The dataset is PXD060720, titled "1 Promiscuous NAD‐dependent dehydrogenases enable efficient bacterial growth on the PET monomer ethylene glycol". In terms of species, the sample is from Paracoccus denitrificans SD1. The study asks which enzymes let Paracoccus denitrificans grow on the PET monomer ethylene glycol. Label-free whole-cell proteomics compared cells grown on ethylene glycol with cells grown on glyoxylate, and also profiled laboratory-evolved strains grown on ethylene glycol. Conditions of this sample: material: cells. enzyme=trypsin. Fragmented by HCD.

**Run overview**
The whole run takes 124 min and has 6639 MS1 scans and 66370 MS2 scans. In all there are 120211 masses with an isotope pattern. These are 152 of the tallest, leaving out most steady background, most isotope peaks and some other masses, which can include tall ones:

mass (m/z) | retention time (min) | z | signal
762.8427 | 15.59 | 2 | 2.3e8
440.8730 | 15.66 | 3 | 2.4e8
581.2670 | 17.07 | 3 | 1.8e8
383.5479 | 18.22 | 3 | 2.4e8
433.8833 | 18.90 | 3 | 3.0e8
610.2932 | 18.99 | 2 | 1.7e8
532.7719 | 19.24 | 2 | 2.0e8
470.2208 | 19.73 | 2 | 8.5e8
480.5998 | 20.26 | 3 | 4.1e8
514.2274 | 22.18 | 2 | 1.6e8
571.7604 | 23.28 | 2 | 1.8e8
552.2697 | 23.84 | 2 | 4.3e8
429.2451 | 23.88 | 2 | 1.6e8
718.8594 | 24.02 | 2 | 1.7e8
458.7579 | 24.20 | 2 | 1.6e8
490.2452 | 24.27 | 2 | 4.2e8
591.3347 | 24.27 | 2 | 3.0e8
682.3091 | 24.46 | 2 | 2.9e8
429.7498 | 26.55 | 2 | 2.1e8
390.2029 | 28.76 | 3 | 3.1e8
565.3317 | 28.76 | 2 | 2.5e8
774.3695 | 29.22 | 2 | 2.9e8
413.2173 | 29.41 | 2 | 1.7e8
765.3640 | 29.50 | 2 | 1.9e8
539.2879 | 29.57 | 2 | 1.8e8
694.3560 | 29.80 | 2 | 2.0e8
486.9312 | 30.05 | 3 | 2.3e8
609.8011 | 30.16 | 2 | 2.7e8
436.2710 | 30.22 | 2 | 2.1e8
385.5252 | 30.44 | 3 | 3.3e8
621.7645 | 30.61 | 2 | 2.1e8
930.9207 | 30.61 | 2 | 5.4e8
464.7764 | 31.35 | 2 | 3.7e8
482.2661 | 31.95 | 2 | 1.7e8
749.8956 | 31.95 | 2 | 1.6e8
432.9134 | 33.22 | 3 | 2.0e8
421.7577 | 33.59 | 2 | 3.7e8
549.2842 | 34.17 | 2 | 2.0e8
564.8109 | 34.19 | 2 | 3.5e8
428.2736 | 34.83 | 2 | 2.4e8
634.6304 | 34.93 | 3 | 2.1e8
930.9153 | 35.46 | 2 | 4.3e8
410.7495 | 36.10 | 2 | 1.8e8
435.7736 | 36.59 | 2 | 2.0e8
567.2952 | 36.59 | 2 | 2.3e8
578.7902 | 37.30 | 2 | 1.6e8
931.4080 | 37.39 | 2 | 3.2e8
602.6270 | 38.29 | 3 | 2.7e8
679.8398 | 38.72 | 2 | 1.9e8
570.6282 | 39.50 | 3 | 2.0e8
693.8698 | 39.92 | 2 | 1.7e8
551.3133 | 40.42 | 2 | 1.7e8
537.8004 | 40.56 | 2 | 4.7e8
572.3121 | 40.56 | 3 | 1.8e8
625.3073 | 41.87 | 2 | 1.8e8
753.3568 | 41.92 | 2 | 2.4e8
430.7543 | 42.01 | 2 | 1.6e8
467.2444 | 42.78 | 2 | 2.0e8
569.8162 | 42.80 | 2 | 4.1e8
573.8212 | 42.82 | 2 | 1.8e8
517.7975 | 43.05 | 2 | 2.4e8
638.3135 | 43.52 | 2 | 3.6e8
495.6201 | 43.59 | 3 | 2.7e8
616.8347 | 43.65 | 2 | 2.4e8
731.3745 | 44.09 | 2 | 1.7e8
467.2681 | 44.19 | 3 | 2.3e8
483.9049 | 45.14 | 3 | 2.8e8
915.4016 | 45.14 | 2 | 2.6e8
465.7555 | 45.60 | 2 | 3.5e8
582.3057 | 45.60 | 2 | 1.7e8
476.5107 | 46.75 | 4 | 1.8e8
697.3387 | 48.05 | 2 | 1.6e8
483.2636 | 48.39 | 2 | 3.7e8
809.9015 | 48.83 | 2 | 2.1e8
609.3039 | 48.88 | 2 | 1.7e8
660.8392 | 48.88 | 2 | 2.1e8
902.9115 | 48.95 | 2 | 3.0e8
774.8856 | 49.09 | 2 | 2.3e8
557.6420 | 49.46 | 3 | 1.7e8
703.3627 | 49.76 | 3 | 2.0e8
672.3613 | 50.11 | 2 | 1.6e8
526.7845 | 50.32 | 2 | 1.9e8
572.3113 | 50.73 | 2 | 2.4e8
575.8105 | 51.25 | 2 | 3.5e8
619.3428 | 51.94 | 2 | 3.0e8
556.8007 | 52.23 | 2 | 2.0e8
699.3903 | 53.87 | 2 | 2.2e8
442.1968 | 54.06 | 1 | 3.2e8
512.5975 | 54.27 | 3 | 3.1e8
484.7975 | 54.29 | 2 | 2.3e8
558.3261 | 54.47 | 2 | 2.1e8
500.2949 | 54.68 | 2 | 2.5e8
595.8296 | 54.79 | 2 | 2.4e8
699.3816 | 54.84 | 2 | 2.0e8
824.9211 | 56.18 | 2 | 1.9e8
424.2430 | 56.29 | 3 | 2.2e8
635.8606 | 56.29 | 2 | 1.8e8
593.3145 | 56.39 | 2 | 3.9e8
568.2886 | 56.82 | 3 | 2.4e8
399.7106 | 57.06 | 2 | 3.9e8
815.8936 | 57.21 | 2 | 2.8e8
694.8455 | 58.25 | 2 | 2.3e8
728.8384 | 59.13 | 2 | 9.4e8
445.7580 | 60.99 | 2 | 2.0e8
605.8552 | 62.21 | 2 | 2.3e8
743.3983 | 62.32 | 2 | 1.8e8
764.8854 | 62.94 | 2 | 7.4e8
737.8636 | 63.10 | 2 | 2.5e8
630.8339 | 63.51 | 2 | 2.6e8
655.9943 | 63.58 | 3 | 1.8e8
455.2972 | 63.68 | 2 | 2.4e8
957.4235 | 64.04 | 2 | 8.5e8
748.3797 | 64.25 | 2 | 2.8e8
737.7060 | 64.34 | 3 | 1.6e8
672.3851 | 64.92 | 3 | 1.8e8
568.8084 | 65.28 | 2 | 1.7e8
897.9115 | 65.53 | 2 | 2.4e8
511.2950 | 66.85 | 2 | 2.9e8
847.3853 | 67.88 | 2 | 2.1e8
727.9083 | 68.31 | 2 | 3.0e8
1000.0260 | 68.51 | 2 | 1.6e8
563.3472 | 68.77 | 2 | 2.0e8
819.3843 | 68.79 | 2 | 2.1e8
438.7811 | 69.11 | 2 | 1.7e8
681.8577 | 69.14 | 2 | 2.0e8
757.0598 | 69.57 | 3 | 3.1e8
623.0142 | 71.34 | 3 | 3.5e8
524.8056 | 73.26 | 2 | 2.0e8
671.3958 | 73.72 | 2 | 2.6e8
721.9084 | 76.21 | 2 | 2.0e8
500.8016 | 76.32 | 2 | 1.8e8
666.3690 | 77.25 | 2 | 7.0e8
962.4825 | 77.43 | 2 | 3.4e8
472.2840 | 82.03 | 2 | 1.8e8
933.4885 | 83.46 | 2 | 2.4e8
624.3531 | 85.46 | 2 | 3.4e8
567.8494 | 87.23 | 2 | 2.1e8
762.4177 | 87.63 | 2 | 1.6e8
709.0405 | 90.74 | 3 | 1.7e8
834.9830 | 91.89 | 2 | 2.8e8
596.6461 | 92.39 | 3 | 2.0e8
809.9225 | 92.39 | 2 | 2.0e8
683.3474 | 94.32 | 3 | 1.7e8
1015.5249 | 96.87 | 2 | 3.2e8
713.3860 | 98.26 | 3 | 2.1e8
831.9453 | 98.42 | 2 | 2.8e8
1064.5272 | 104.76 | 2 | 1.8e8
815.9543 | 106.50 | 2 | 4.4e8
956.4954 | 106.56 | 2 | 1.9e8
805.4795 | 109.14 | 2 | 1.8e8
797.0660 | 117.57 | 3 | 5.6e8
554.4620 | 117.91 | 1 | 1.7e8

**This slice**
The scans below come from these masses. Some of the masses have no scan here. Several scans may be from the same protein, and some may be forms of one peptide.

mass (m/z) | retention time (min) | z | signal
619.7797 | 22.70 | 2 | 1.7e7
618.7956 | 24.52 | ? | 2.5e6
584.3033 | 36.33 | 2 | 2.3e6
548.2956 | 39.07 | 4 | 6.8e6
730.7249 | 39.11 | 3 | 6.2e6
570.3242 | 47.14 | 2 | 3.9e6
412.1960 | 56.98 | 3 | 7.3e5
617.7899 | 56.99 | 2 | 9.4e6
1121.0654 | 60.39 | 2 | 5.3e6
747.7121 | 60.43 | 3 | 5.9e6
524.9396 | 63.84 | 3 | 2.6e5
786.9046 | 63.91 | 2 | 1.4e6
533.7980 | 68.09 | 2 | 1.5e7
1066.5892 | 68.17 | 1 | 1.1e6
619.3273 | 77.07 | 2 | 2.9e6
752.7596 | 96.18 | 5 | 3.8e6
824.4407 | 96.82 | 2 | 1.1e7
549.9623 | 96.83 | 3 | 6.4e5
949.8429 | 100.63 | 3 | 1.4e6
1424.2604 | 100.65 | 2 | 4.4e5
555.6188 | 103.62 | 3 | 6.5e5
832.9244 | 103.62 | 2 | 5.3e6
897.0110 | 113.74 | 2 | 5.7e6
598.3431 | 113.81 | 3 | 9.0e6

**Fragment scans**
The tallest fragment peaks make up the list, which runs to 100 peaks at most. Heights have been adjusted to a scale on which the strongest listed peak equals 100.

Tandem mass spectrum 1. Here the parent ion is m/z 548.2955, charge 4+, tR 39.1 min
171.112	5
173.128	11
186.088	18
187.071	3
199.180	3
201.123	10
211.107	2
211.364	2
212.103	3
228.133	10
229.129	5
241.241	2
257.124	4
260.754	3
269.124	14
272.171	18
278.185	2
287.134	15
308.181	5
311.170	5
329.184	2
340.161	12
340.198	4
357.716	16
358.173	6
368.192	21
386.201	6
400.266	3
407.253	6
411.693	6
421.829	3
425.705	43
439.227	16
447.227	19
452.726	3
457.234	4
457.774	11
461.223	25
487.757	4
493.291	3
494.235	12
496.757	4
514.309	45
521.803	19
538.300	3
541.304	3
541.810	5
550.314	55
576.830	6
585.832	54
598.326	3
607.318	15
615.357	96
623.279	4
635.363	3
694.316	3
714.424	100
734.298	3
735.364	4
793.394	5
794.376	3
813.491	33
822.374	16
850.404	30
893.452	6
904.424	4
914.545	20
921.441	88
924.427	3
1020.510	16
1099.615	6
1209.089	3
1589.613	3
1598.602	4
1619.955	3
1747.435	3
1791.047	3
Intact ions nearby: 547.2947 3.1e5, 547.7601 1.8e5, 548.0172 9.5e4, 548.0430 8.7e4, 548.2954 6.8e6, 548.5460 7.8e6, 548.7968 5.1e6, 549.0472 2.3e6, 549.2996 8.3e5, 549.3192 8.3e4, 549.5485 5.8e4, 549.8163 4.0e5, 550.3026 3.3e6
Assignments:
mz,ion
272.171,y2 +PR
400.266,y3 +K
514.309,y5 +GG
615.357,y6 +T
308.181,y6^2
714.424,y7 +V
357.716,y7^2
813.491,y8 +V
407.253,y8^2
914.545,y9 +T
457.774,y9^2
493.291,y10^2 +A
521.803,y11^2 +G
1099.615,y12 +G
550.314,y12^2
585.832,y13^2 +A
635.363,y14^2 +V
228.133,b2 +VQ
494.235,b4 +EH
607.318,b5 +I
368.192,b6^2 +Q
850.404,b7 +D
425.705,b7^2
921.441,b8 +A
461.223,b8^2
1020.510,b9 +V
598.326,y6-NH3
541.304,y12-H2O^2
576.830,y13-H2O^2
211.107,b2-NH3
329.184,a3
893.452,a8
171.112,int AV
173.128,int TV-CO
186.088,int AGG
187.071,int DA
201.123,int TV
257.124,int AGGA
287.134,int GGAT
340.198,int GGKP
Interpretation: VQEHIQDAVAGGATVVTGGKPR (0.99)
From: Succinate semialdehyde dehydrogenase (Pden_2257, A1B4A5)

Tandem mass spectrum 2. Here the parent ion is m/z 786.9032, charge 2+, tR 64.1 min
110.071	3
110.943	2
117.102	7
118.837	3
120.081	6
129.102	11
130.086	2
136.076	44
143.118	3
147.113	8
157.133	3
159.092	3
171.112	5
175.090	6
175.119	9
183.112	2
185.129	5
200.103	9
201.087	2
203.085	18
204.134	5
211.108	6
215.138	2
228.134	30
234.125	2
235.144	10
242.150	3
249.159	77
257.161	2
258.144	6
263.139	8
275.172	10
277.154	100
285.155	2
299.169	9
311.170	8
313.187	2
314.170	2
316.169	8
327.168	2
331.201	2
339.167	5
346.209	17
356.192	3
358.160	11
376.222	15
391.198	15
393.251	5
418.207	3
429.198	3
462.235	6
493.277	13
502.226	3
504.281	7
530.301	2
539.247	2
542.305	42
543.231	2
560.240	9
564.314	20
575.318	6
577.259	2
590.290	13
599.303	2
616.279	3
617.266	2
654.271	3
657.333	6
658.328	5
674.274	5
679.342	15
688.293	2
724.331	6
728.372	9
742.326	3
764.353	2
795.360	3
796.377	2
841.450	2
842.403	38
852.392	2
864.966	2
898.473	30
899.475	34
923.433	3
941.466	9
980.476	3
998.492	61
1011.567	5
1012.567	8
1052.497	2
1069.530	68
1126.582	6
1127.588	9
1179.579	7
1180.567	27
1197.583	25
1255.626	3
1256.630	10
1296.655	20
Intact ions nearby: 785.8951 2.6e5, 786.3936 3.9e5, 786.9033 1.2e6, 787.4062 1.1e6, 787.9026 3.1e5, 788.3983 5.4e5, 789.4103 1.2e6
Assignments:
mz,ion
147.113,y1 +K
275.172,y2 +Q
346.209,y3 +A
493.277,y4 +F
564.314,y5 +A
679.342,y6 +D
842.403,y7 +Y
941.466,y8 +V
998.492,y9 +G
1069.530,y10 +A
1197.583,y11 +Q
599.303,y11^2
1296.655,y12 +V
277.154,b2 +IY
376.222,b3 +V
504.281,b4 +Q
575.318,b5 +A
129.102,y1-H2O
130.086,y1-NH3
257.161,y2-H2O
258.144,y2-NH3
462.235,y8-H2O^2
980.476,y9-H2O
1052.497,y10-NH3
1179.579,y11-H2O
1180.567,y11-NH3
590.290,y11-H2O^2
249.159,a2
200.103,int QA
228.134,int VQ
235.144,int YV-CO
263.139,int YV
299.169,int VQA
356.192,int VQAG
391.198,int YVQ
418.207,int AFAQ
120.081,imm F
136.076,imm Y
Interpretation: IYVQAGVYDAFAQK (0.99)
From: Succinate semialdehyde dehydrogenase (Pden_2257, A1B4A5)

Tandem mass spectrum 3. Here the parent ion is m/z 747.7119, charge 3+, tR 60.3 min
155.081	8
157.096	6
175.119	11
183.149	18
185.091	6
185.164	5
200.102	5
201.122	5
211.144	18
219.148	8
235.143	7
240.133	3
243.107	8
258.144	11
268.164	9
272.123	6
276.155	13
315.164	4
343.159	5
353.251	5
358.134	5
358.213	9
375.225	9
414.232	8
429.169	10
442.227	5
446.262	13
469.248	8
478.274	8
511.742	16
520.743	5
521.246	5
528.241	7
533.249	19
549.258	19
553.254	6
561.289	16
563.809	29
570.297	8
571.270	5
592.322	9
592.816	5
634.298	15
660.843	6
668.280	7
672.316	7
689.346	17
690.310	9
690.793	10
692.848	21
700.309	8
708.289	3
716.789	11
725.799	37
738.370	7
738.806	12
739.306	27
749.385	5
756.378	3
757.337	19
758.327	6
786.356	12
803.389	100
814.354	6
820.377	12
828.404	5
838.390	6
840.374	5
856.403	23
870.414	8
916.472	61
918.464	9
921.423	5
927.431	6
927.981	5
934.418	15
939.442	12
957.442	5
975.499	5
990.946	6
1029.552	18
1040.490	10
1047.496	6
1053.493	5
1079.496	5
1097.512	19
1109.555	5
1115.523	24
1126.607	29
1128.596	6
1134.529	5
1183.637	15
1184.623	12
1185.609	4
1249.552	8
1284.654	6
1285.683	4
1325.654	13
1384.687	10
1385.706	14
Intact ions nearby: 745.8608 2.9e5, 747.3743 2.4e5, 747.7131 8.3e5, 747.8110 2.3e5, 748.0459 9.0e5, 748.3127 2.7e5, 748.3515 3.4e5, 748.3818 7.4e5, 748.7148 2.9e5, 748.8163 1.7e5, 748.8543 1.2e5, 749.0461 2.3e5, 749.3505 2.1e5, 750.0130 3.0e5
Assignments:
mz,ion
276.155,y2 +EK
375.225,y3 +V
446.262,y4 +A
561.289,y5 +D
689.346,y6 +Q
803.389,y7 +N
916.472,y8 +I
1029.552,y9 +L
1126.607,y10 +P
563.809,y10^2
1183.637,y11 +G
592.322,y11^2
1385.706,y13 +TT
157.096,b2 +VG
272.123,b3 +D
442.227,b5 +GL
571.270,b6 +E
700.309,b7 +E
757.337,b8 +G
856.403,b9 +V
957.442,b10 +T
1115.523,b12 +TG
1325.654,b14 +PL
258.144,y2-H2O
672.316,y6-NH3
786.356,y7-NH3
553.254,b6-H2O
838.390,b9-H2O
939.442,b10-H2O
1040.490,b11-H2O
1097.512,b12-H2O
414.232,a5
828.404,a9
155.081,int GP
183.149,int PL-CO
201.122,int VT
211.144,int PL
243.107,int NQ
268.164,int GPL
343.159,int GDGL
358.134,int NQD
429.169,int NQDA
Interpretation: VGDGLEEGVTTGPLINQDAVEK (0.99)
From: Succinate semialdehyde dehydrogenase (Pden_2257, A1B4A5)

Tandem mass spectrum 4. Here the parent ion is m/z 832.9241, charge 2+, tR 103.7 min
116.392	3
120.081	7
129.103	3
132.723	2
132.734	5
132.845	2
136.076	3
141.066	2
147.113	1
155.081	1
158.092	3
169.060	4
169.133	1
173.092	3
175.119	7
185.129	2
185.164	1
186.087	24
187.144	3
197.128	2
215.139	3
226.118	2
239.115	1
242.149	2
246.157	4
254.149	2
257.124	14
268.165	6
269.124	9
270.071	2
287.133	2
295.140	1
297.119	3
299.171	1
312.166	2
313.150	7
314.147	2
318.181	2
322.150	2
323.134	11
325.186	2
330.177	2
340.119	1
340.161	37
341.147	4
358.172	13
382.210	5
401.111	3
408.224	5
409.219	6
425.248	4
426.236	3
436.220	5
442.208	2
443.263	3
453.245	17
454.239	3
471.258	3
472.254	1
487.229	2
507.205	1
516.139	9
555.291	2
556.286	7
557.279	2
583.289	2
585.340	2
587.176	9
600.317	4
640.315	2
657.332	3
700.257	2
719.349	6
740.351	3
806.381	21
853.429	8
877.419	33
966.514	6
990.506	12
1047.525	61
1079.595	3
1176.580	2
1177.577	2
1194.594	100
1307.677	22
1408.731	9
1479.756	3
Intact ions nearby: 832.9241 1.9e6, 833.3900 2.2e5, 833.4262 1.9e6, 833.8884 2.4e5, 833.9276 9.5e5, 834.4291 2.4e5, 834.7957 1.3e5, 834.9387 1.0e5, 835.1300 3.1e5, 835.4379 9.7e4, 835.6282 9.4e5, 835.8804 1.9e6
Assignments:
mz,ion
175.119,y1 +R
246.157,y2 +A
409.219,y3 +Y
556.286,y4 +F
719.349,y5 +Y
806.381,y6 +S
877.419,y7 +A
990.506,y8 +L
1047.525,y9 +G
1194.594,y10 +F
1307.677,y11 +I
1408.731,y12 +T
1479.756,y13 +A
186.087,b2 +AN
257.124,b3 +A
358.172,b4 +T
471.258,b5 +I
1176.580,y10-H2O
1177.577,y10-NH3
169.060,b2-NH3
239.115,b3-H2O
340.161,b4-H2O
341.147,b4-NH3
453.245,b5-H2O
600.317,b6-H2O
657.332,b7-H2O
158.092,a2
330.177,a4
443.263,a5
155.081,int AT-H2O
173.092,int AT
185.129,int LA
187.144,int TI-CO
197.128,int TI-H2O
215.139,int TI
242.149,int GLA
269.124,int NAT-H2O
287.133,int NAT
318.181,int IFG
120.081,imm F
136.076,imm Y
Interpretation: ANATIFGLASYFYAR (0.99)
From: Succinate semialdehyde dehydrogenase (Pden_2257, A1B4A5)

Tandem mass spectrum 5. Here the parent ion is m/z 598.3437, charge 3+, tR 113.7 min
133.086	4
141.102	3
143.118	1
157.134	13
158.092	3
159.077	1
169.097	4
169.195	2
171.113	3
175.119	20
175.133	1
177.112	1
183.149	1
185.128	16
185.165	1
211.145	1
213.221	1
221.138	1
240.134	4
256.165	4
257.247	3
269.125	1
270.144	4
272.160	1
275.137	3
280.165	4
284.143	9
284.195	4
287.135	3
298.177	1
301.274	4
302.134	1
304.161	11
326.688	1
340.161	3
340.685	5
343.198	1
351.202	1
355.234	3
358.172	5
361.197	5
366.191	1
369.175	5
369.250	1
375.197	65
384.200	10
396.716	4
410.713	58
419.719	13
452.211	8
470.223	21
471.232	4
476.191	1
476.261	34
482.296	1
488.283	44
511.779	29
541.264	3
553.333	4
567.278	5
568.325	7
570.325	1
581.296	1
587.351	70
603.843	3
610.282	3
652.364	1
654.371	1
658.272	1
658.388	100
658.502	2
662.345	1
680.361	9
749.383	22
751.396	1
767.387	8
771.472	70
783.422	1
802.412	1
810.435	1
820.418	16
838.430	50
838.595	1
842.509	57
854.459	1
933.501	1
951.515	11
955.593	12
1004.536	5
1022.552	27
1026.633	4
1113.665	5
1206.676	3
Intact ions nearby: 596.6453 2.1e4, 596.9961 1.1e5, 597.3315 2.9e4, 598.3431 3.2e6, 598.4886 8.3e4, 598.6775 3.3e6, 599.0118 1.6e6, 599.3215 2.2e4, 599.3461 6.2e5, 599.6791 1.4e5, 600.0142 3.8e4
Assignments:
mz,ion
175.119,y1 +R
304.161,y2 +E
375.197,y3 +A
488.283,y4 +L
587.351,y5 +V
658.388,y6 +A
771.472,y7 +L
842.509,y8 +A
955.593,y9 +L
1026.633,y10 +A
1113.665,y11 +S
169.097,b2 +PA
240.134,b3 +A
369.175,b4 +E
470.223,b5 +T
567.278,b6 +P
680.361,b7 +L
767.387,b8 +S
838.430,b9 +A
951.515,b10 +L
1022.552,b11 +A
1206.676,b13 +LA
158.092,y1-NH3
287.135,y2-NH3
358.172,y3-NH3
570.325,y5-NH3
452.211,b5-H2O
662.345,b7-H2O
749.383,b8-H2O
820.418,b9-H2O
933.501,b10-H2O
1004.536,b11-H2O
141.102,a2
652.364,a7
810.435,a9
143.118,int AV-CO
157.134,int AL-CO
159.077,int SA
171.113,int AV
183.149,int PL-CO
185.128,int AL
211.145,int PL
256.165,int ALA
272.160,int LSA
280.165,int PLS-H2O
284.195,int LAV
298.177,int PLS
302.134,int AET
343.198,int SALA
355.234,int ALAV
369.250,int ALAL
482.296,int PLSAL
553.333,int PLSALA
Interpretation: PAAETPLSALALAVLAER (0.99)
From: Succinate semialdehyde dehydrogenase (Pden_2257, A1B4A5)

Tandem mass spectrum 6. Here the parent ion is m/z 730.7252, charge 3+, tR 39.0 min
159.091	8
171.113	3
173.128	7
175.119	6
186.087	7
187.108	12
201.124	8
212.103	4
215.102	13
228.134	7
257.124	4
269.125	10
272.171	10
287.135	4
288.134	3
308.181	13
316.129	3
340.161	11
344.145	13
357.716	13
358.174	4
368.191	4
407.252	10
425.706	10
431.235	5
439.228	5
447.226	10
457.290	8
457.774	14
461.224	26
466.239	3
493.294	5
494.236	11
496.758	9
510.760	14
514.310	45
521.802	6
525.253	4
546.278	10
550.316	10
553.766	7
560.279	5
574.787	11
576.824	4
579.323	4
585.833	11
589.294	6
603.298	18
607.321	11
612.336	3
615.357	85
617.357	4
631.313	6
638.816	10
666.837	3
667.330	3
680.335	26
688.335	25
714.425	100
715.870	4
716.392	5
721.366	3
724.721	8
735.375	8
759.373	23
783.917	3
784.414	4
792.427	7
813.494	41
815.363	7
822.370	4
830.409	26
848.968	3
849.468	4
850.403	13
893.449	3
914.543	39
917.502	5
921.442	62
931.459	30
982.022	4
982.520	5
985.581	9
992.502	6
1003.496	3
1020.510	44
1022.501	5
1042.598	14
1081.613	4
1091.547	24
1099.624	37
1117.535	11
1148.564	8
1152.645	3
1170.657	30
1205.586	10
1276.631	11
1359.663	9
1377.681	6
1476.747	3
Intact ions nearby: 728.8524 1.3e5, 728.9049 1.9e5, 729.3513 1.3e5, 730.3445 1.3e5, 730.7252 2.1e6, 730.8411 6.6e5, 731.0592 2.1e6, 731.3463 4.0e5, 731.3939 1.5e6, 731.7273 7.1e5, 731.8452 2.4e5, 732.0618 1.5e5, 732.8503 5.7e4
The same neutral mass as scan 1, at another charge and at about the same time. The peaks in common include that scan's y8^2, y9, y9^2, y10^2, y11^2, y12, y12^2 and y13^2.
Assignments:
mz,ion
175.119,y1 +R
272.171,y2 +P
457.290,y4 +GK
514.310,y5 +G
615.357,y6 +T
308.181,y6^2
714.425,y7 +V
357.716,y7^2
813.494,y8 +V
407.252,y8^2
914.543,y9 +T
457.774,y9^2
985.581,y10 +A
493.294,y10^2
1042.598,y11 +G
521.802,y11^2
1099.624,y12 +G
550.316,y12^2
1170.657,y13 +A
585.833,y13^2
792.427,y17^2
848.968,y18^2 +I
917.502,y19^2 +H
982.022,y20^2 +E
228.134,b2 +VQ
494.236,b4 +EH
607.321,b5 +I
735.375,b6 +Q
368.191,b6^2
850.403,b7 +D
425.706,b7^2
921.442,b8 +A
461.224,b8^2
1020.510,b9 +V
510.760,b9^2
1091.547,b10 +A
546.278,b10^2
1148.564,b11 +G
574.787,b11^2
1205.586,b12 +G
603.298,b12^2
1276.631,b13 +A
638.816,b13^2
1377.681,b14 +T
1476.747,b15 +V
1081.613,y12-H2O
1152.645,y13-H2O
576.824,y13-H2O^2
783.917,y17-NH3^2
1359.663,b14-H2O
680.335,b14-H2O^2
830.409,b17-NH3^2
466.239,a4
579.323,a5
893.449,a8
724.721,prec-H2O^3
171.113,int AV
173.128,int TV-CO
186.087,int AGG
201.124,int TV
257.124,int AGGA
287.135,int GGAT
784.414,y17-NH3^2 13C
849.468,y18^2 13C
982.520,y20^2 13C
Interpretation: VQEHIQDAVAGGATVVTGGKPR (0.99)
From: Succinate semialdehyde dehydrogenase (Pden_2257, A1B4A5)
Another precursor seems to contribute: DVEWTAAGAEAANR [z=2] - b2 215.102, b3 344.145, y4 431.235, y5 560.279, y6 631.313, y7 688.335, y8 759.373, y10 931.459, y11 1117.535

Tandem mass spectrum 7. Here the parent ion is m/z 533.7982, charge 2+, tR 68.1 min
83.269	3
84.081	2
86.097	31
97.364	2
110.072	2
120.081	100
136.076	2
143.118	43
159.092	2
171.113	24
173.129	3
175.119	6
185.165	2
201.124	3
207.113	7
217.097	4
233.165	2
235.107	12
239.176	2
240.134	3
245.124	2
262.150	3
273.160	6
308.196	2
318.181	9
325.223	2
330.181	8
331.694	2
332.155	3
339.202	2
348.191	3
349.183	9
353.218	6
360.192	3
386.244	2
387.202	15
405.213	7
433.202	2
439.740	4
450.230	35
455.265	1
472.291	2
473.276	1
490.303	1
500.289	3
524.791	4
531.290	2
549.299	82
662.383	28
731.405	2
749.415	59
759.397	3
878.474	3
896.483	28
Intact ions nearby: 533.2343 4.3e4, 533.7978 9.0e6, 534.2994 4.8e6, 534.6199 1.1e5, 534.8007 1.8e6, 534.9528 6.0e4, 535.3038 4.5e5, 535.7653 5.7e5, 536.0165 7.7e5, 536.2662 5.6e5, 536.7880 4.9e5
Assignments:
mz,ion
175.119,y1 +R
262.150,y2 +S
349.183,y3 +S
450.230,y4 +T
549.299,y5 +V
662.383,y6 +I
331.694,y6^2
749.415,y7 +S
896.483,y8 +F
171.113,b2 +GL
318.181,b3 +F
405.213,b4 +S
245.124,y2-NH3
332.155,y3-NH3
433.202,y4-NH3
531.290,y5-H2O
731.405,y7-H2O
878.474,y8-H2O
439.740,y8-H2O^2
387.202,b4-H2O
500.289,b5-H2O
143.118,a2
524.791,prec-H2O^2
173.129,int SI-CO
201.124,int SI
207.113,int FS-CO
217.097,int FS-H2O
235.107,int FS
330.181,int LFS-H2O
348.191,int LFS
86.097,imm L/I
120.081,imm F
Interpretation: GLFSIVTSSR (0.99)
From: Succinate semialdehyde dehydrogenase (Pden_2257, A1B4A5)

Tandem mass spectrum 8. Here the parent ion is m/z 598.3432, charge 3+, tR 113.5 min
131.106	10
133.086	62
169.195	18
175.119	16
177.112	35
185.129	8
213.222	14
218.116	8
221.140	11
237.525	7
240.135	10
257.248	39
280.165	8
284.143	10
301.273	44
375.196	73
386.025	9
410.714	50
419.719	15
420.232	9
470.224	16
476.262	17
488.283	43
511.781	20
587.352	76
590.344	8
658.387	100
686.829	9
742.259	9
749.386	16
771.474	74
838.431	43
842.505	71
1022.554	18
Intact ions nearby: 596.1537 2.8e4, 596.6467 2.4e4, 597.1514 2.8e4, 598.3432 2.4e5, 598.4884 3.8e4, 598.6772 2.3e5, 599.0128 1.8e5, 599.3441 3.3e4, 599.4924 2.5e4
The same precursor as scan 5 and at about the same time. The peaks in common include scan 5's b11, y1, y3, y4, y5, y6, y7 and y8.
Assignments:
mz,ion
175.119,y1 +R
375.196,y3 +AE
488.283,y4 +L
587.352,y5 +V
658.387,y6 +A
771.474,y7 +L
842.505,y8 +A
240.135,b3 +PAA
470.224,b5 +ET
838.431,b9
1022.554,b11 +LA
749.386,b8-H2O
185.129,int AL
Interpretation: PAAETPLSALALAVLAER (0.99)
From: Succinate semialdehyde dehydrogenase (Pden_2257, A1B4A5)

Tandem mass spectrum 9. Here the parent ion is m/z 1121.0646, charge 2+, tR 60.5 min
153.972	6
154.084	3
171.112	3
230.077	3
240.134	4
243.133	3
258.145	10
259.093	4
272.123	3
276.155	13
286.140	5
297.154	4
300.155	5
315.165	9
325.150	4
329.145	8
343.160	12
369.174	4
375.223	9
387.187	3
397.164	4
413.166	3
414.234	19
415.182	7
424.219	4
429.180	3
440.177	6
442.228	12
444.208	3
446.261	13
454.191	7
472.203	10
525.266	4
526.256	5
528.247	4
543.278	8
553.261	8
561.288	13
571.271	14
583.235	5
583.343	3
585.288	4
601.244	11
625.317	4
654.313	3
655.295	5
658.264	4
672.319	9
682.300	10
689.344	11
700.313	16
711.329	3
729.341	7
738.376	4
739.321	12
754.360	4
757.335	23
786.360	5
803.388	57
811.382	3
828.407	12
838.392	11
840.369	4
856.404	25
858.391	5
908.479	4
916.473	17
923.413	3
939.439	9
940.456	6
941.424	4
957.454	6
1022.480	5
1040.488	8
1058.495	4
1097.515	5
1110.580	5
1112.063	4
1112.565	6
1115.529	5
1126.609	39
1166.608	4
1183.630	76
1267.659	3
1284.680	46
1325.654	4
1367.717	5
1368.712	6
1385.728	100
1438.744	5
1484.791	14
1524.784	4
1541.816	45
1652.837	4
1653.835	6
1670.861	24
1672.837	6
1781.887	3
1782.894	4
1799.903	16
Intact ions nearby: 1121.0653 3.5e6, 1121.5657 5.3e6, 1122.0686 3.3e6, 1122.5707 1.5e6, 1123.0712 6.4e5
The same neutral mass as scan 3, in a different charge state and at about the same time. Recurring here: scan 3's y4, y5, y6, y7, y8, y10, y11 and y13.
Assignments:
mz,ion
276.155,y2 +EK
375.223,y3 +V
446.261,y4 +A
561.288,y5 +D
689.344,y6 +Q
803.388,y7 +N
916.473,y8 +I
1126.609,y10 +PL
1183.630,y11 +G
1284.680,y12 +T
1385.728,y13 +T
1484.791,y14 +V
1541.816,y15 +G
1670.861,y16 +E
1799.903,y17 +E
272.123,b3 +VGD
329.145,b4 +G
442.228,b5 +L
571.271,b6 +E
700.313,b7 +E
757.335,b8 +G
856.404,b9 +V
957.454,b10 +T
1058.495,b11 +T
1115.529,b12 +G
1325.654,b14 +PL
1438.744,b15 +I
258.145,y2-H2O
543.278,y5-H2O
672.319,y6-NH3
786.360,y7-NH3
1166.608,y11-NH3
1267.659,y12-NH3
1367.717,y13-H2O
1524.784,y15-NH3
1652.837,y16-H2O
1653.835,y16-NH3
1781.887,y17-H2O
424.219,b5-H2O
553.261,b6-H2O
682.300,b7-H2O
739.321,b8-H2O
838.392,b9-H2O
939.439,b10-H2O
1040.488,b11-H2O
1097.515,b12-H2O
414.234,a5
729.341,a8
828.407,a9
1112.063,prec-H2O^2
171.112,int GL
230.077,int GDG
243.133,int LE
259.093,int EE
286.140,int DGL
300.155,int GLE
343.160,int GDGL
387.187,int EGVT
415.182,int DGLE
1112.565,prec-H2O^2 13C
1368.712,y13-H2O 13C
1782.894,y17-H2O 13C
Interpretation: VGDGLEEGVTTGPLINQDAVEK (0.99)
From: Succinate semialdehyde dehydrogenase (Pden_2257, A1B4A5)

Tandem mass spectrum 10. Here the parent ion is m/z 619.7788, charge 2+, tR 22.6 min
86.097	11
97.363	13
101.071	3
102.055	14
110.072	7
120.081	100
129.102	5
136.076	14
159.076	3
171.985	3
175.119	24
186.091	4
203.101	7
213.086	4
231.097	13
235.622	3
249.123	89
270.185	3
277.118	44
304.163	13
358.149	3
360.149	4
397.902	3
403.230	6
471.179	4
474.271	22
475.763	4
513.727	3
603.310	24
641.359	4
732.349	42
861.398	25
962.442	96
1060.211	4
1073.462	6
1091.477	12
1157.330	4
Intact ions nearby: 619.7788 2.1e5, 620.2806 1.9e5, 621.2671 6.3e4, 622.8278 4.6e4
Assignments:
mz,ion
175.119,y1 +R
304.163,y2 +E
403.230,y3 +V
474.271,y4 +A
603.310,y5 +E
732.349,y6 +E
861.398,y7 +E
962.442,y8 +T
1091.477,y9 +E
277.118,b2 +FE
1073.462,y9-H2O
360.149,b3-H2O
249.123,a2
203.101,int ET-CO
213.086,int ET-H2O
231.097,int ET
102.055,imm E
120.081,imm F
Interpretation: FETEEEAVER (0.99)
From: Succinate semialdehyde dehydrogenase (Pden_2257, A1B4A5)

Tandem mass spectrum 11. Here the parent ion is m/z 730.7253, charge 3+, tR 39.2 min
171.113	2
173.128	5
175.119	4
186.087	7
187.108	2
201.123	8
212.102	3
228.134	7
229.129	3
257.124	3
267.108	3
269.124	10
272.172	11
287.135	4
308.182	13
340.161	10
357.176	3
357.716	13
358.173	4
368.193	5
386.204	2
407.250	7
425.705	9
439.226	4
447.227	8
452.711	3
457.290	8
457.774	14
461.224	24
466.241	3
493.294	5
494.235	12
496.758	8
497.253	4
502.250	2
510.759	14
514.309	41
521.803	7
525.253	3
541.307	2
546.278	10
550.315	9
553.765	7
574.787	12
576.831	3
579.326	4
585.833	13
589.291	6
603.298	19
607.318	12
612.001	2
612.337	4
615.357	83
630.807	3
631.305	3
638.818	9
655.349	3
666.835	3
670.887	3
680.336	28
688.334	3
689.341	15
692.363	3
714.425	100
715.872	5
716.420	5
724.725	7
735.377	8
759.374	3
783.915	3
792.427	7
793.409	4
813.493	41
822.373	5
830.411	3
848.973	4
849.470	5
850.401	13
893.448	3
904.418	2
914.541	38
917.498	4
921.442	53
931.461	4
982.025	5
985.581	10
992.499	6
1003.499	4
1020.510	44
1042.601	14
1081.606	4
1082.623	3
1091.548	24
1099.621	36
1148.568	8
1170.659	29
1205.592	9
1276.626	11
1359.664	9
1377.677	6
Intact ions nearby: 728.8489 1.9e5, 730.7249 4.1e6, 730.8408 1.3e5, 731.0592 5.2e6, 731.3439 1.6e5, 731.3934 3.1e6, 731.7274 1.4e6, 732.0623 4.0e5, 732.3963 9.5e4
The same precursor as scan 6 and at about the same time. The peaks in common include that scan's y12, y12^2, y13, y13^2, y17^2, y18^2, y19^2 and y20^2.
Assignments:
mz,ion
175.119,y1 +R
272.172,y2 +P
457.290,y4 +GK
514.309,y5 +G
615.357,y6 +T
308.182,y6^2
714.425,y7 +V
357.716,y7^2
813.493,y8 +V
407.250,y8^2
914.541,y9 +T
457.774,y9^2
985.581,y10 +A
493.294,y10^2
1042.601,y11 +G
521.803,y11^2
1099.621,y12 +G
550.315,y12^2
1170.659,y13 +A
585.833,y13^2
670.887,y15^2 +AV
792.427,y17^2 +QD
848.973,y18^2 +I
917.498,y19^2 +H
612.001,y19^3
982.025,y20^2 +E
228.134,b2 +VQ
357.176,b3 +E
494.235,b4 +H
607.318,b5 +I
735.377,b6 +Q
368.193,b6^2
850.401,b7 +D
425.705,b7^2
921.442,b8 +A
461.224,b8^2
1020.510,b9 +V
510.759,b9^2
1091.548,b10 +A
546.278,b10^2
1148.568,b11 +G
574.787,b11^2
1205.592,b12 +G
603.298,b12^2
1276.626,b13 +A
638.818,b13^2
1377.677,b14 +T
689.341,b14^2
1081.606,y12-H2O
541.307,y12-H2O^2
576.831,y13-H2O^2
783.915,y17-NH3^2
904.418,b8-NH3
452.711,b8-NH3^2
502.250,b9-NH3^2
1359.664,b14-H2O
680.336,b14-H2O^2
466.241,a4
579.326,a5
893.448,a8
724.725,prec-H2O^3
171.113,int AV
173.128,int TV-CO
186.087,int AGG
201.123,int TV
257.124,int AGGA
267.108,int EH
287.135,int GGAT
612.337,y19^3 13C
849.470,y18^2 13C
Interpretation: VQEHIQDAVAGGATVVTGGKPR (0.99)
From: Succinate semialdehyde dehydrogenase (Pden_2257, A1B4A5)
Another precursor seems to contribute: DVEWTAAGAEAANR [z=2] - y7 688.334, y8 759.374, y9 830.411, y10 931.461

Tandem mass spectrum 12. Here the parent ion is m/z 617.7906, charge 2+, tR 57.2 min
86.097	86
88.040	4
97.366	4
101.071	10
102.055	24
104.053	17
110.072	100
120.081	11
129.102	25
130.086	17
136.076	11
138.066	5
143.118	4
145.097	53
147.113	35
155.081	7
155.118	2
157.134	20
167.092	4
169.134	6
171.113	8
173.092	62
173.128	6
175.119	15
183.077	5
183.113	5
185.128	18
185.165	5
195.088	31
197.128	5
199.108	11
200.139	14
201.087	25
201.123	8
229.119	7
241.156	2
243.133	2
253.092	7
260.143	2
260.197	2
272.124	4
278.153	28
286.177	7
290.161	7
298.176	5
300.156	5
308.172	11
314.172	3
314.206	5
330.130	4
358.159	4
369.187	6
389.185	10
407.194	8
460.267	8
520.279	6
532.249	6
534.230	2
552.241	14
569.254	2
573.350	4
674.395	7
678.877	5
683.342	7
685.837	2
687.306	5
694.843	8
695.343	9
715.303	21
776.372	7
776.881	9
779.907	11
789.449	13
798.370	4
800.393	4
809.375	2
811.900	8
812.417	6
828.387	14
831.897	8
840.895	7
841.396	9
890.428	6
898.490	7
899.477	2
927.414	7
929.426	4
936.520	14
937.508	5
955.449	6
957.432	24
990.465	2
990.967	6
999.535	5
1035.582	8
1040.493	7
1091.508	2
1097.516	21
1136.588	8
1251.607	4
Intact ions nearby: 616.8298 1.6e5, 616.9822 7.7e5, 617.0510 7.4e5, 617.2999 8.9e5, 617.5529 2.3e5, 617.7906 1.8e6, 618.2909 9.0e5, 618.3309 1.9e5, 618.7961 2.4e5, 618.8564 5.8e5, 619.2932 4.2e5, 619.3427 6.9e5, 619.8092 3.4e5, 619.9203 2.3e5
Assignments:
mz,ion
147.113,y1 +K
278.153,y2 +M
407.194,y3 +E
520.279,y4 +L
683.342,y5 +Y
798.370,y6 +D
927.414,y7 +E
1040.493,y8 +I
1097.516,y9 +G
195.088,b2 +HG
308.172,b3 +I
552.241,b5 +ED
715.303,b6 +Y
358.159,b6^2
828.387,b7 +L
957.432,b8 +E
129.102,y1-H2O
130.086,y1-NH3
260.143,y2-H2O
389.185,y3-H2O
290.161,b3-H2O
534.230,b5-H2O
167.092,a2
687.306,a6
800.393,a7
143.118,int GI-CO
171.113,int GI
243.133,int IE
300.156,int GIE
86.097,imm L/I
88.040,imm D
102.055,imm E
104.053,imm M
110.072,imm H
136.076,imm Y
Interpretation: HGIEDYLEMK (0.99)
From: Succinate semialdehyde dehydrogenase (Pden_2257, A1B4A5)

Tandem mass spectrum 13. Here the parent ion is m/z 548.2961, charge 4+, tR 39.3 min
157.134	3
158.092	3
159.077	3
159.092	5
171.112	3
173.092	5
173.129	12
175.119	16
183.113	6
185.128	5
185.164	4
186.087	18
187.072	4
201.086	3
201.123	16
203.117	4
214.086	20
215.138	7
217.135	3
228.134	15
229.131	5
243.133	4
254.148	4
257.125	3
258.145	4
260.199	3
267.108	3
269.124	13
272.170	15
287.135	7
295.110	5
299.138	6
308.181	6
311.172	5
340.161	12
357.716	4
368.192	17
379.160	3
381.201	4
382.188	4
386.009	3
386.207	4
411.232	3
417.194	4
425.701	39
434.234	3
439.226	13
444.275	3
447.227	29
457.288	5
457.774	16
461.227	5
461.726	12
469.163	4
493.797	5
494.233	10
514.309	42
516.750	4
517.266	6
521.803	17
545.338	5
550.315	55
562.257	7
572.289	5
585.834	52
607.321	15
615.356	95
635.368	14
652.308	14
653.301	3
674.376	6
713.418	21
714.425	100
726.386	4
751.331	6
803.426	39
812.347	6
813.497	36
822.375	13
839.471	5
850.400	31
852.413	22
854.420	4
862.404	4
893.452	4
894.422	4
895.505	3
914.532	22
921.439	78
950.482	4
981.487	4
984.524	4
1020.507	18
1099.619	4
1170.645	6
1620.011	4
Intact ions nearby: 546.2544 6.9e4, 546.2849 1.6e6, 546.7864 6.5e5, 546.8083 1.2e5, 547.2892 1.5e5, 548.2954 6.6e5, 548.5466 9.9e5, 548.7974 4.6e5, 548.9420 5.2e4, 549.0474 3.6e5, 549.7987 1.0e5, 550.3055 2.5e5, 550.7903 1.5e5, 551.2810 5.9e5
Same neutral mass as scan 11, at another charge and at about the same time. Recurring here: scan 11's y8, y9, y9^2, y11^2, y12, y12^2, y13 and y13^2.
Assignments:
mz,ion
175.119,y1 +R
272.170,y2 +P
457.288,y4 +GK
514.309,y5 +G
615.356,y6 +T
308.181,y6^2
714.425,y7 +V
357.716,y7^2
813.497,y8 +V
914.532,y9 +T
457.774,y9^2
521.803,y11^2 +GA
1099.619,y12 +G
550.315,y12^2
1170.645,y13 +A
585.834,y13^2
635.368,y14^2 +V
228.134,b2 +VQ
494.233,b4 +EH
607.321,b5 +I
368.192,b6^2 +Q
850.400,b7 +D
425.701,b7^2
921.439,b8 +A
461.227,b8^2
1020.507,b9 +V
158.092,y1-NH3
417.194,b7-NH3^2
893.452,a8
159.077,int TG
171.112,int AV
173.092,int AT
173.129,int TV-CO
183.113,int TV-H2O
186.087,int AGG
187.072,int DA
201.123,int TV
257.125,int AGGA
258.145,int VTG
267.108,int EH
287.135,int GGAT
Interpretation: VQEHIQDAVAGGATVVTGGKPR (0.99)
From: Succinate semialdehyde dehydrogenase (Pden_2257, A1B4A5)

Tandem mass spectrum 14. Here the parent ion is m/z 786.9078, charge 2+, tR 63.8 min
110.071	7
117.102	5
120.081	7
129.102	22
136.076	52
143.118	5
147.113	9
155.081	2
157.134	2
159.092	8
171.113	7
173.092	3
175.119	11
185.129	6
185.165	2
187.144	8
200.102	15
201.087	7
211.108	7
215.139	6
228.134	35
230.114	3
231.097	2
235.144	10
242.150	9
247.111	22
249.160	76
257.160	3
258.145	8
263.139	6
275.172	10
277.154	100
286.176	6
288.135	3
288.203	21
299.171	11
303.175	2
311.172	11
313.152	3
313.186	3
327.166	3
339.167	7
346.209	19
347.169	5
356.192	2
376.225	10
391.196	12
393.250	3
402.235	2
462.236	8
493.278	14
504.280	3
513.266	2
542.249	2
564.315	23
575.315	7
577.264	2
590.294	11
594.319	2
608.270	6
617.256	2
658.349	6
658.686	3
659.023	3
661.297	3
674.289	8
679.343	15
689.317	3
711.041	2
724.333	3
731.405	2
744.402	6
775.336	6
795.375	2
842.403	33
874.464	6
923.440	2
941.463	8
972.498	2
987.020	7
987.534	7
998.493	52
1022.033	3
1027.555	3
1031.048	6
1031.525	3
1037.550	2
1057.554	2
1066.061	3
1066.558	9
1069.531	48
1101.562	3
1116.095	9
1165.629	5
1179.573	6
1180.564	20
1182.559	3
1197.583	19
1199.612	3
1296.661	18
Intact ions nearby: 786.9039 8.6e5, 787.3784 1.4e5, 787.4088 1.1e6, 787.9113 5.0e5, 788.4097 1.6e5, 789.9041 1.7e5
The same precursor as scan 2 and at about the same time. The peaks in common include that scan's y5, y6, y7, y8, y9, y10, y11 and y12.
Assignments:
mz,ion
147.113,y1 +K
275.172,y2 +Q
346.209,y3 +A
493.278,y4 +F
564.315,y5 +A
679.343,y6 +D
842.403,y7 +Y
941.463,y8 +V
998.493,y9 +G
1069.531,y10 +A
1197.583,y11 +Q
1296.661,y12 +V
277.154,b2 +IY
376.225,b3 +V
504.280,b4 +Q
575.315,b5 +A
731.405,b7 +GV
129.102,y1-H2O
257.160,y2-H2O
258.145,y2-NH3
462.236,y8-H2O^2
1179.573,y11-H2O
1180.564,y11-NH3
590.294,y11-H2O^2
249.160,a2
200.102,int QA
228.134,int VQ
235.144,int YV-CO
263.139,int YV
299.171,int VQA
347.169,int FAQ
356.192,int VQAG
391.196,int YVQ
120.081,imm F
136.076,imm Y
Interpretation: IYVQAGVYDAFAQK (0.99)
From: Succinate semialdehyde dehydrogenase (Pden_2257, A1B4A5)

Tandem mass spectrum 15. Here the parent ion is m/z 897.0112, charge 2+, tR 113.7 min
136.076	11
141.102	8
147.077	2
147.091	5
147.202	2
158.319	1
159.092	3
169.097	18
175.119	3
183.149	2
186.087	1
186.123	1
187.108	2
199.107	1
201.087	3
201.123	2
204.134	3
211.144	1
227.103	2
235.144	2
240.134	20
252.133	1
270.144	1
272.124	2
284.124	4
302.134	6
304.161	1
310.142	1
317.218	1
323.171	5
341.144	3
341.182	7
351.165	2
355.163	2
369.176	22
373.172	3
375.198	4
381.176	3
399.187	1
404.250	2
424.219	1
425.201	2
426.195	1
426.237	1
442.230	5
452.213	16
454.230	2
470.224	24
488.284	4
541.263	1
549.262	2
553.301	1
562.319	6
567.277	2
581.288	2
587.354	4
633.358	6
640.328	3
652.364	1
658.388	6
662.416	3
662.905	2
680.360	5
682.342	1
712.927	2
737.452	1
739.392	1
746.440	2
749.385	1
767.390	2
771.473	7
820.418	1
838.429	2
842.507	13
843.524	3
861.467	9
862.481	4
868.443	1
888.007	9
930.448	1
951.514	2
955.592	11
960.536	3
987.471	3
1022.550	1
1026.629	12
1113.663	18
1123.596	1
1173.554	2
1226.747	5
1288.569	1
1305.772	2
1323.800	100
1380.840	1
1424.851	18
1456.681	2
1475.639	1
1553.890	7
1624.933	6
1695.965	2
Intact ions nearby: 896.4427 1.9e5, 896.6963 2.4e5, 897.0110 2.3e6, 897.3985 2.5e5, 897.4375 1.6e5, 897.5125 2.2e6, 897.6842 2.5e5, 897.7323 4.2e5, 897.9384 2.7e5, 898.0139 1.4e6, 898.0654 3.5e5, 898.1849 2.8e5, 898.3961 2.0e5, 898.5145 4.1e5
Same neutral mass as scan 8, in a different charge state and at about the same time. The peaks in common include that scan's b11, y1, y3, y4, y5, y6, y7 and y8.
Assignments:
mz,ion
175.119,y1 +R
304.161,y2 +E
375.198,y3 +A
488.284,y4 +L
587.354,y5 +V
658.388,y6 +A
771.473,y7 +L
842.507,y8 +A
955.592,y9 +L
1026.629,y10 +A
1113.663,y11 +S
1226.747,y12 +L
1323.800,y13 +P
1424.851,y14 +T
712.927,y14^2
1553.890,y15 +E
1624.933,y16 +A
1695.965,y17 +A
169.097,b2 +PA
240.134,b3 +A
369.176,b4 +E
470.224,b5 +T
567.277,b6 +P
680.360,b7 +L
767.390,b8 +S
838.429,b9 +A
951.514,b10 +L
1022.550,b11 +A
351.165,b4-H2O
452.213,b5-H2O
549.262,b6-H2O
749.385,b8-H2O
820.418,b9-H2O
141.102,a2
341.182,a4
442.230,a5
652.364,a7
888.007,prec-H2O^2
183.149,int PL-CO
199.107,int TP
201.087,int AE
201.123,int LS
211.144,int PL
272.124,int AAE
284.124,int AET-H2O
302.134,int AET
373.172,int AAET
399.187,int AETP
Interpretation: PAAETPLSALALAVLAER (0.99)
From: Succinate semialdehyde dehydrogenase (Pden_2257, A1B4A5)

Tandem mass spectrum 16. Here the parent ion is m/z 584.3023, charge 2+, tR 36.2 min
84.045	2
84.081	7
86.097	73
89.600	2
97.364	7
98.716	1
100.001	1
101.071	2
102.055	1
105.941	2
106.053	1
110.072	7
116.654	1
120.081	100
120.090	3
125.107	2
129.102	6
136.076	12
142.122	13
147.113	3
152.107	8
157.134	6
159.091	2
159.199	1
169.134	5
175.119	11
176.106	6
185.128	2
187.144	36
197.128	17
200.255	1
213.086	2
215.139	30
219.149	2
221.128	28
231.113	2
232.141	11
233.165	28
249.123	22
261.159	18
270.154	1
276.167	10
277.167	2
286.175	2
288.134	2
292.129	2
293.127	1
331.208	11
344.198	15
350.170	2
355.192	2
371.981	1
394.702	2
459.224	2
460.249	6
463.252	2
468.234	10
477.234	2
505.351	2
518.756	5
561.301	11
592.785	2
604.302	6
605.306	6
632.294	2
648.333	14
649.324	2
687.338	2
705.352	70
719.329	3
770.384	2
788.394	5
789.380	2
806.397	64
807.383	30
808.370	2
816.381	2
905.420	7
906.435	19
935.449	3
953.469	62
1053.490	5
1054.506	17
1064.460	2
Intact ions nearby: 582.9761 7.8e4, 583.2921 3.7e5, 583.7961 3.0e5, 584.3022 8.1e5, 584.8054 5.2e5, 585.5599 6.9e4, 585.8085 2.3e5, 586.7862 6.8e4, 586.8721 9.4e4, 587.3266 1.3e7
Assignments:
mz,ion
175.119,y1 +R
232.141,y2 +G
331.208,y3 +V
460.249,y4 +E
561.301,y5 +T
648.333,y6 +S
705.352,y7 +G
806.397,y8 +T
953.469,y9 +F
477.234,y9^2
1054.506,y10 +T
215.139,b2 +LT
463.252,b4 +FT
687.338,y7-H2O
788.394,y8-H2O
789.380,y8-NH3
394.702,y8-H2O^2
935.449,y9-H2O
468.234,y9-H2O^2
518.756,y10-H2O^2
197.128,b2-H2O
344.198,b3-H2O
187.144,a2
221.128,int TF-CO
231.113,int TF-H2O
249.123,int TF
350.170,int TFT
84.045,imm E-H2O
86.097,imm L/I
102.055,imm E
120.081,imm F
Interpretation: LTFTGSTEVGR (0.99)
From: Succinate semialdehyde dehydrogenase (Pden_2257, A1B4A5)

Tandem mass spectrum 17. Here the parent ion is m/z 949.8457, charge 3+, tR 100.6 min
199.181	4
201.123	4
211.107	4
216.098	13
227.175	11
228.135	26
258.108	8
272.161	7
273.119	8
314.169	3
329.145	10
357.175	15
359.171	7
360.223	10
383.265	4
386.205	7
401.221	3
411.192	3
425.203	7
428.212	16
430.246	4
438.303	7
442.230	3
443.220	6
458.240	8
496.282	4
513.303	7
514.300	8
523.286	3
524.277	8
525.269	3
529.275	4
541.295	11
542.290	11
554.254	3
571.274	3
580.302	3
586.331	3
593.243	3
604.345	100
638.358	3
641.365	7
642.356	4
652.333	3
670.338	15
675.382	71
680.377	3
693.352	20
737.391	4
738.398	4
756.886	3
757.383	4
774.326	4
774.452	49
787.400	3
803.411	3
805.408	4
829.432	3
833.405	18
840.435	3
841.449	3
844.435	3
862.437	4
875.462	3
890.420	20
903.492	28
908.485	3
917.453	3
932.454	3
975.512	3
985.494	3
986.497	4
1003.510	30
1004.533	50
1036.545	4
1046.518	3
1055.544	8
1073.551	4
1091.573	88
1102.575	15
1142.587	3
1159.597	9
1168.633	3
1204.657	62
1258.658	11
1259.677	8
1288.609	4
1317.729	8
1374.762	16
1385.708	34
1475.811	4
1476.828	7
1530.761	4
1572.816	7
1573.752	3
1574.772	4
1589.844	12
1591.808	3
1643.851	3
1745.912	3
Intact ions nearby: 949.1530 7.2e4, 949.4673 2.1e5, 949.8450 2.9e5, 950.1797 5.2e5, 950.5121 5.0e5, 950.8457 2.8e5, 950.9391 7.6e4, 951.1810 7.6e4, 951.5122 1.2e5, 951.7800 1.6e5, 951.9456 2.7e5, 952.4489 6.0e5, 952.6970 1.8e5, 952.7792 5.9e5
Assignments:
mz,ion
360.223,y4
604.345,y6 +PF
675.382,y7 +A
774.452,y8 +V
903.492,y9 +E
1004.533,y10 +T
1091.573,y11 +S
1204.657,y12 +I
1317.729,y13 +I
1374.762,y14 +G
1475.811,y15 +T
738.398,y15^2
1589.844,y16 +N
1745.912,y18 +GV
228.135,b2 +VQ
357.175,b3 +E
428.212,b4 +A
541.295,b5 +L
670.338,b6 +E
833.405,b7 +Y
890.420,b8 +G
1003.510,b9 +I
1102.575,b10 +V
1159.597,b11 +G
1258.658,b12 +V
1530.761,b15 +NTG
1643.851,b16 +I
1073.551,y11-H2O
1572.816,y16-NH3
211.107,b2-NH3
411.192,b4-NH3
523.286,b5-H2O
524.277,b5-NH3
652.333,b6-H2O
985.494,b9-H2O
986.497,b9-NH3
1142.587,b11-NH3
513.303,a5
805.408,a7
975.512,a9
199.181,int II-CO
201.123,int IS
216.098,int NT
227.175,int II
258.108,int QE
272.161,int TGI
273.119,int NTG
314.169,int EAL
329.145,int QEA
359.171,int PFGG
386.205,int NTGI
442.230,int QEAL
458.240,int PFGGV
Interpretation: VQEALEYGIVGVNTGIISTEVAPFGGVK (0.99)
From: Succinate semialdehyde dehydrogenase (Pden_2257, A1B4A5)

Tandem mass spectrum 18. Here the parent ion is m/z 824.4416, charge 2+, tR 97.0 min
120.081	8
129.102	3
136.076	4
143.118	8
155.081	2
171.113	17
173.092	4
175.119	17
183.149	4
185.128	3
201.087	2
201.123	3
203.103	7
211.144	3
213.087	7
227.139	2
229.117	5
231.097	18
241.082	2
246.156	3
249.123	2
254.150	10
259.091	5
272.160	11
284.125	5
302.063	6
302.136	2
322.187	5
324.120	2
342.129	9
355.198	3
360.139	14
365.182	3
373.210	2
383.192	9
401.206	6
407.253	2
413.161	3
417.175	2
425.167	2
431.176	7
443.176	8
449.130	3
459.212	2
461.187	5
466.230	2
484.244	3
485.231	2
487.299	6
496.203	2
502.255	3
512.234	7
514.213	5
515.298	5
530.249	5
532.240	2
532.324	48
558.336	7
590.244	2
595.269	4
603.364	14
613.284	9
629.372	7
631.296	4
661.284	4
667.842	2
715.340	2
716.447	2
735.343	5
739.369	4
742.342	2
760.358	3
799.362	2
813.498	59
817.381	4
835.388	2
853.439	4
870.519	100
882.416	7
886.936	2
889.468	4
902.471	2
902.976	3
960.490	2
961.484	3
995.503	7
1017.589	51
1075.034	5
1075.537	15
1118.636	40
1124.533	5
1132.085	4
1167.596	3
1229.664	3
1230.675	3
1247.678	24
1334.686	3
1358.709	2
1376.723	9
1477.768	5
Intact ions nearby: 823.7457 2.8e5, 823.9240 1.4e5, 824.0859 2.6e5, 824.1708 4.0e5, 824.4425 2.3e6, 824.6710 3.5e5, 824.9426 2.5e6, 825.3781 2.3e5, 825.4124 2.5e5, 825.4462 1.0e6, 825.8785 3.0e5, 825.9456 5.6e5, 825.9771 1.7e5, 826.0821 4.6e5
Assignments:
mz,ion
175.119,y1 +R
322.187,y2 +F
532.324,y4 +PL
603.364,y5 +A
716.447,y6 +L
813.498,y7 +P
407.253,y7^2
870.519,y8 +G
1017.589,y9 +F
1118.636,y10 +T
1247.678,y11 +E
1376.723,y12 +E
1477.768,y13 +T
171.113,b2 +VA
272.160,b3 +T
401.206,b4 +E
530.249,b5 +E
631.296,b6 +T
835.388,b8 +FG
515.298,y4-NH3
1229.664,y11-H2O
1358.709,y12-H2O
254.150,b3-H2O
383.192,b4-H2O
512.234,b5-H2O
613.284,b6-H2O
760.358,b7-H2O
143.118,a2
373.210,a4
155.081,int GP
173.092,int AT
183.149,int PL-CO
185.128,int LA
203.103,int TE-CO
211.144,int PL
213.087,int TE-H2O
231.097,int TE
241.082,int EE-H2O
249.123,int TF
259.091,int EE
284.125,int ATE-H2O
302.136,int ATE
342.129,int TEE-H2O
360.139,int TEE
431.176,int ATEE
461.187,int TEET
120.081,imm F
1230.675,y11-H2O 13C
Interpretation: VATEETFGPLAPLFR (0.99)
From: Succinate semialdehyde dehydrogenase (Pden_2257, A1B4A5)

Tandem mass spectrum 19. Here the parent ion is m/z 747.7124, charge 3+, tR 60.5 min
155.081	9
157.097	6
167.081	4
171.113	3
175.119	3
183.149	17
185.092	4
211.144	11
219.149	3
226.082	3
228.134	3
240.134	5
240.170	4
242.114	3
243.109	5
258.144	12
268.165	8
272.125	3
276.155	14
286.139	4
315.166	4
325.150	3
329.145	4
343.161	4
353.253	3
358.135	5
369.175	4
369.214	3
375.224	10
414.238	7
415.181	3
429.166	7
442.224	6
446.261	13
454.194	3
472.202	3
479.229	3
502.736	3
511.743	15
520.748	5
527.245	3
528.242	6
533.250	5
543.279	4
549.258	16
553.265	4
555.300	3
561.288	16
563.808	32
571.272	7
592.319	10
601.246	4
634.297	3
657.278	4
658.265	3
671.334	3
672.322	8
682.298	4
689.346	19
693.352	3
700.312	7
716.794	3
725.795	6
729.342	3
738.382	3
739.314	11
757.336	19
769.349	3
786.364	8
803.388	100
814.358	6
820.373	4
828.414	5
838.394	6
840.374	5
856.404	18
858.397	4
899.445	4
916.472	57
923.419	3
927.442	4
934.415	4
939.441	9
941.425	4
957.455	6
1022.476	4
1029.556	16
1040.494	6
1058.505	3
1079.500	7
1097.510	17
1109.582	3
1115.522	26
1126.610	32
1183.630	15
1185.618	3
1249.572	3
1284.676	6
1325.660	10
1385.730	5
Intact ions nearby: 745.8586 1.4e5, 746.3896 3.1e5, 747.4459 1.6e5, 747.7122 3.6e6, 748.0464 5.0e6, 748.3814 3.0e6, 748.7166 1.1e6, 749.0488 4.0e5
The same neutral mass as scan 9, in a different charge state and at about the same time. Recurring here: scan 9's y5, y6, y7, y8, y10, y11, y12 and y13.
Assignments:
mz,ion
276.155,y2 +EK
375.224,y3 +V
446.261,y4 +A
561.288,y5 +D
689.346,y6 +Q
803.388,y7 +N
916.472,y8 +I
1029.556,y9 +L
1126.610,y10 +P
563.808,y10^2
1183.630,y11 +G
592.319,y11^2
1284.676,y12 +T
1385.730,y13 +T
157.097,b2 +VG
272.125,b3 +D
329.145,b4 +G
571.272,b6 +LE
700.312,b7 +E
757.336,b8 +G
856.404,b9 +V
957.455,b10 +T
1058.505,b11 +T
1115.522,b12 +G
1325.660,b14 +PL
258.144,y2-H2O
543.279,y5-H2O
671.334,y6-H2O
672.322,y6-NH3
786.364,y7-NH3
899.445,y8-NH3
1109.582,y10-NH3
555.300,y10-NH3^2
553.265,b6-H2O
682.298,b7-H2O
838.394,b9-H2O
939.441,b10-H2O
1040.494,b11-H2O
1097.510,b12-H2O
729.342,a8
828.414,a9
155.081,int GP
171.113,int GL
183.149,int PL-CO
211.144,int PL
228.134,int IN
243.109,int NQ
268.165,int GPL
286.139,int DGL
343.161,int GDGL
358.135,int NQD
369.214,int TGPL
415.181,int DGLE
Interpretation: VGDGLEEGVTTGPLINQDAVEK (0.99)
From: Succinate semialdehyde dehydrogenase (Pden_2257, A1B4A5)

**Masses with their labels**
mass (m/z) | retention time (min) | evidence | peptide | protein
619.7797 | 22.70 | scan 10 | FETEEEAVER | Succinate semialdehyde dehydrogenase (A1B4A5)
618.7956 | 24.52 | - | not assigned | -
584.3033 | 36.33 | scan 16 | LTFTGSTEVGR | Succinate semialdehyde dehydrogenase (A1B4A5)
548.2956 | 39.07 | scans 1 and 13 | VQEHIQDAVAGGATVVTGGKPR | Succinate semialdehyde dehydrogenase (A1B4A5)
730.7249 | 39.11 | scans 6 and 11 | VQEHIQDAVAGGATVVTGGKPR | Succinate semialdehyde dehydrogenase (A1B4A5)
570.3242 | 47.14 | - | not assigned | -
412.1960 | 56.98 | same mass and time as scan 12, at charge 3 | HGIEDYLEMK | Succinate semialdehyde dehydrogenase (A1B4A5)
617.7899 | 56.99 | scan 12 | HGIEDYLEMK | Succinate semialdehyde dehydrogenase (A1B4A5)
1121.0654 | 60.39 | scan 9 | VGDGLEEGVTTGPLINQDAVEK | Succinate semialdehyde dehydrogenase (A1B4A5)
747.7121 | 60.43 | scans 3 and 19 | VGDGLEEGVTTGPLINQDAVEK | Succinate semialdehyde dehydrogenase (A1B4A5)
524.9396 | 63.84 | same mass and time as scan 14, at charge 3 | IYVQAGVYDAFAQK | Succinate semialdehyde dehydrogenase (A1B4A5)
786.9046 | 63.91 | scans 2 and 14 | IYVQAGVYDAFAQK | Succinate semialdehyde dehydrogenase (A1B4A5)
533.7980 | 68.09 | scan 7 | GLFSIVTSSR | Succinate semialdehyde dehydrogenase (A1B4A5)
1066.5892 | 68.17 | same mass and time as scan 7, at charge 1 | GLFSIVTSSR | Succinate semialdehyde dehydrogenase (A1B4A5)
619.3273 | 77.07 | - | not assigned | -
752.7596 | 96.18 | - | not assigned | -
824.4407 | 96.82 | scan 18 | VATEETFGPLAPLFR | Succinate semialdehyde dehydrogenase (A1B4A5)
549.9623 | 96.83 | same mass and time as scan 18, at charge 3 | VATEETFGPLAPLFR | Succinate semialdehyde dehydrogenase (A1B4A5)
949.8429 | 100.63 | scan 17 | VQEALEYGIVGVNTGIISTEVAPFGGVK | Succinate semialdehyde dehydrogenase (A1B4A5)
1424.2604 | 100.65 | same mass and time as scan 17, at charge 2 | VQEALEYGIVGVNTGIISTEVAPFGGVK | Succinate semialdehyde dehydrogenase (A1B4A5)
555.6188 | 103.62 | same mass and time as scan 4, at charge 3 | ANATIFGLASYFYAR | Succinate semialdehyde dehydrogenase (A1B4A5)
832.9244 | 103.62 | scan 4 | ANATIFGLASYFYAR | Succinate semialdehyde dehydrogenase (A1B4A5)
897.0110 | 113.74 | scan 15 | PAAETPLSALALAVLAER | Succinate semialdehyde dehydrogenase (A1B4A5)
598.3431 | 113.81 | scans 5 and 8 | PAAETPLSALALAVLAER | Succinate semialdehyde dehydrogenase (A1B4A5)

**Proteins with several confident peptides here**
- Scans 1, 2, 3, 4, 5, 6, 7, 8, 9, 10, 11, 12, 13, 14, 15, 16, 17, 18 and 19: 11 peptides of Succinate semialdehyde dehydrogenase (Pden_2257, A1B4A5). These scans cover residues 190-207, 213-222, 239-249, 305-318, 328-371, 390-429, 437-464 and 475-484 of its 490 residues.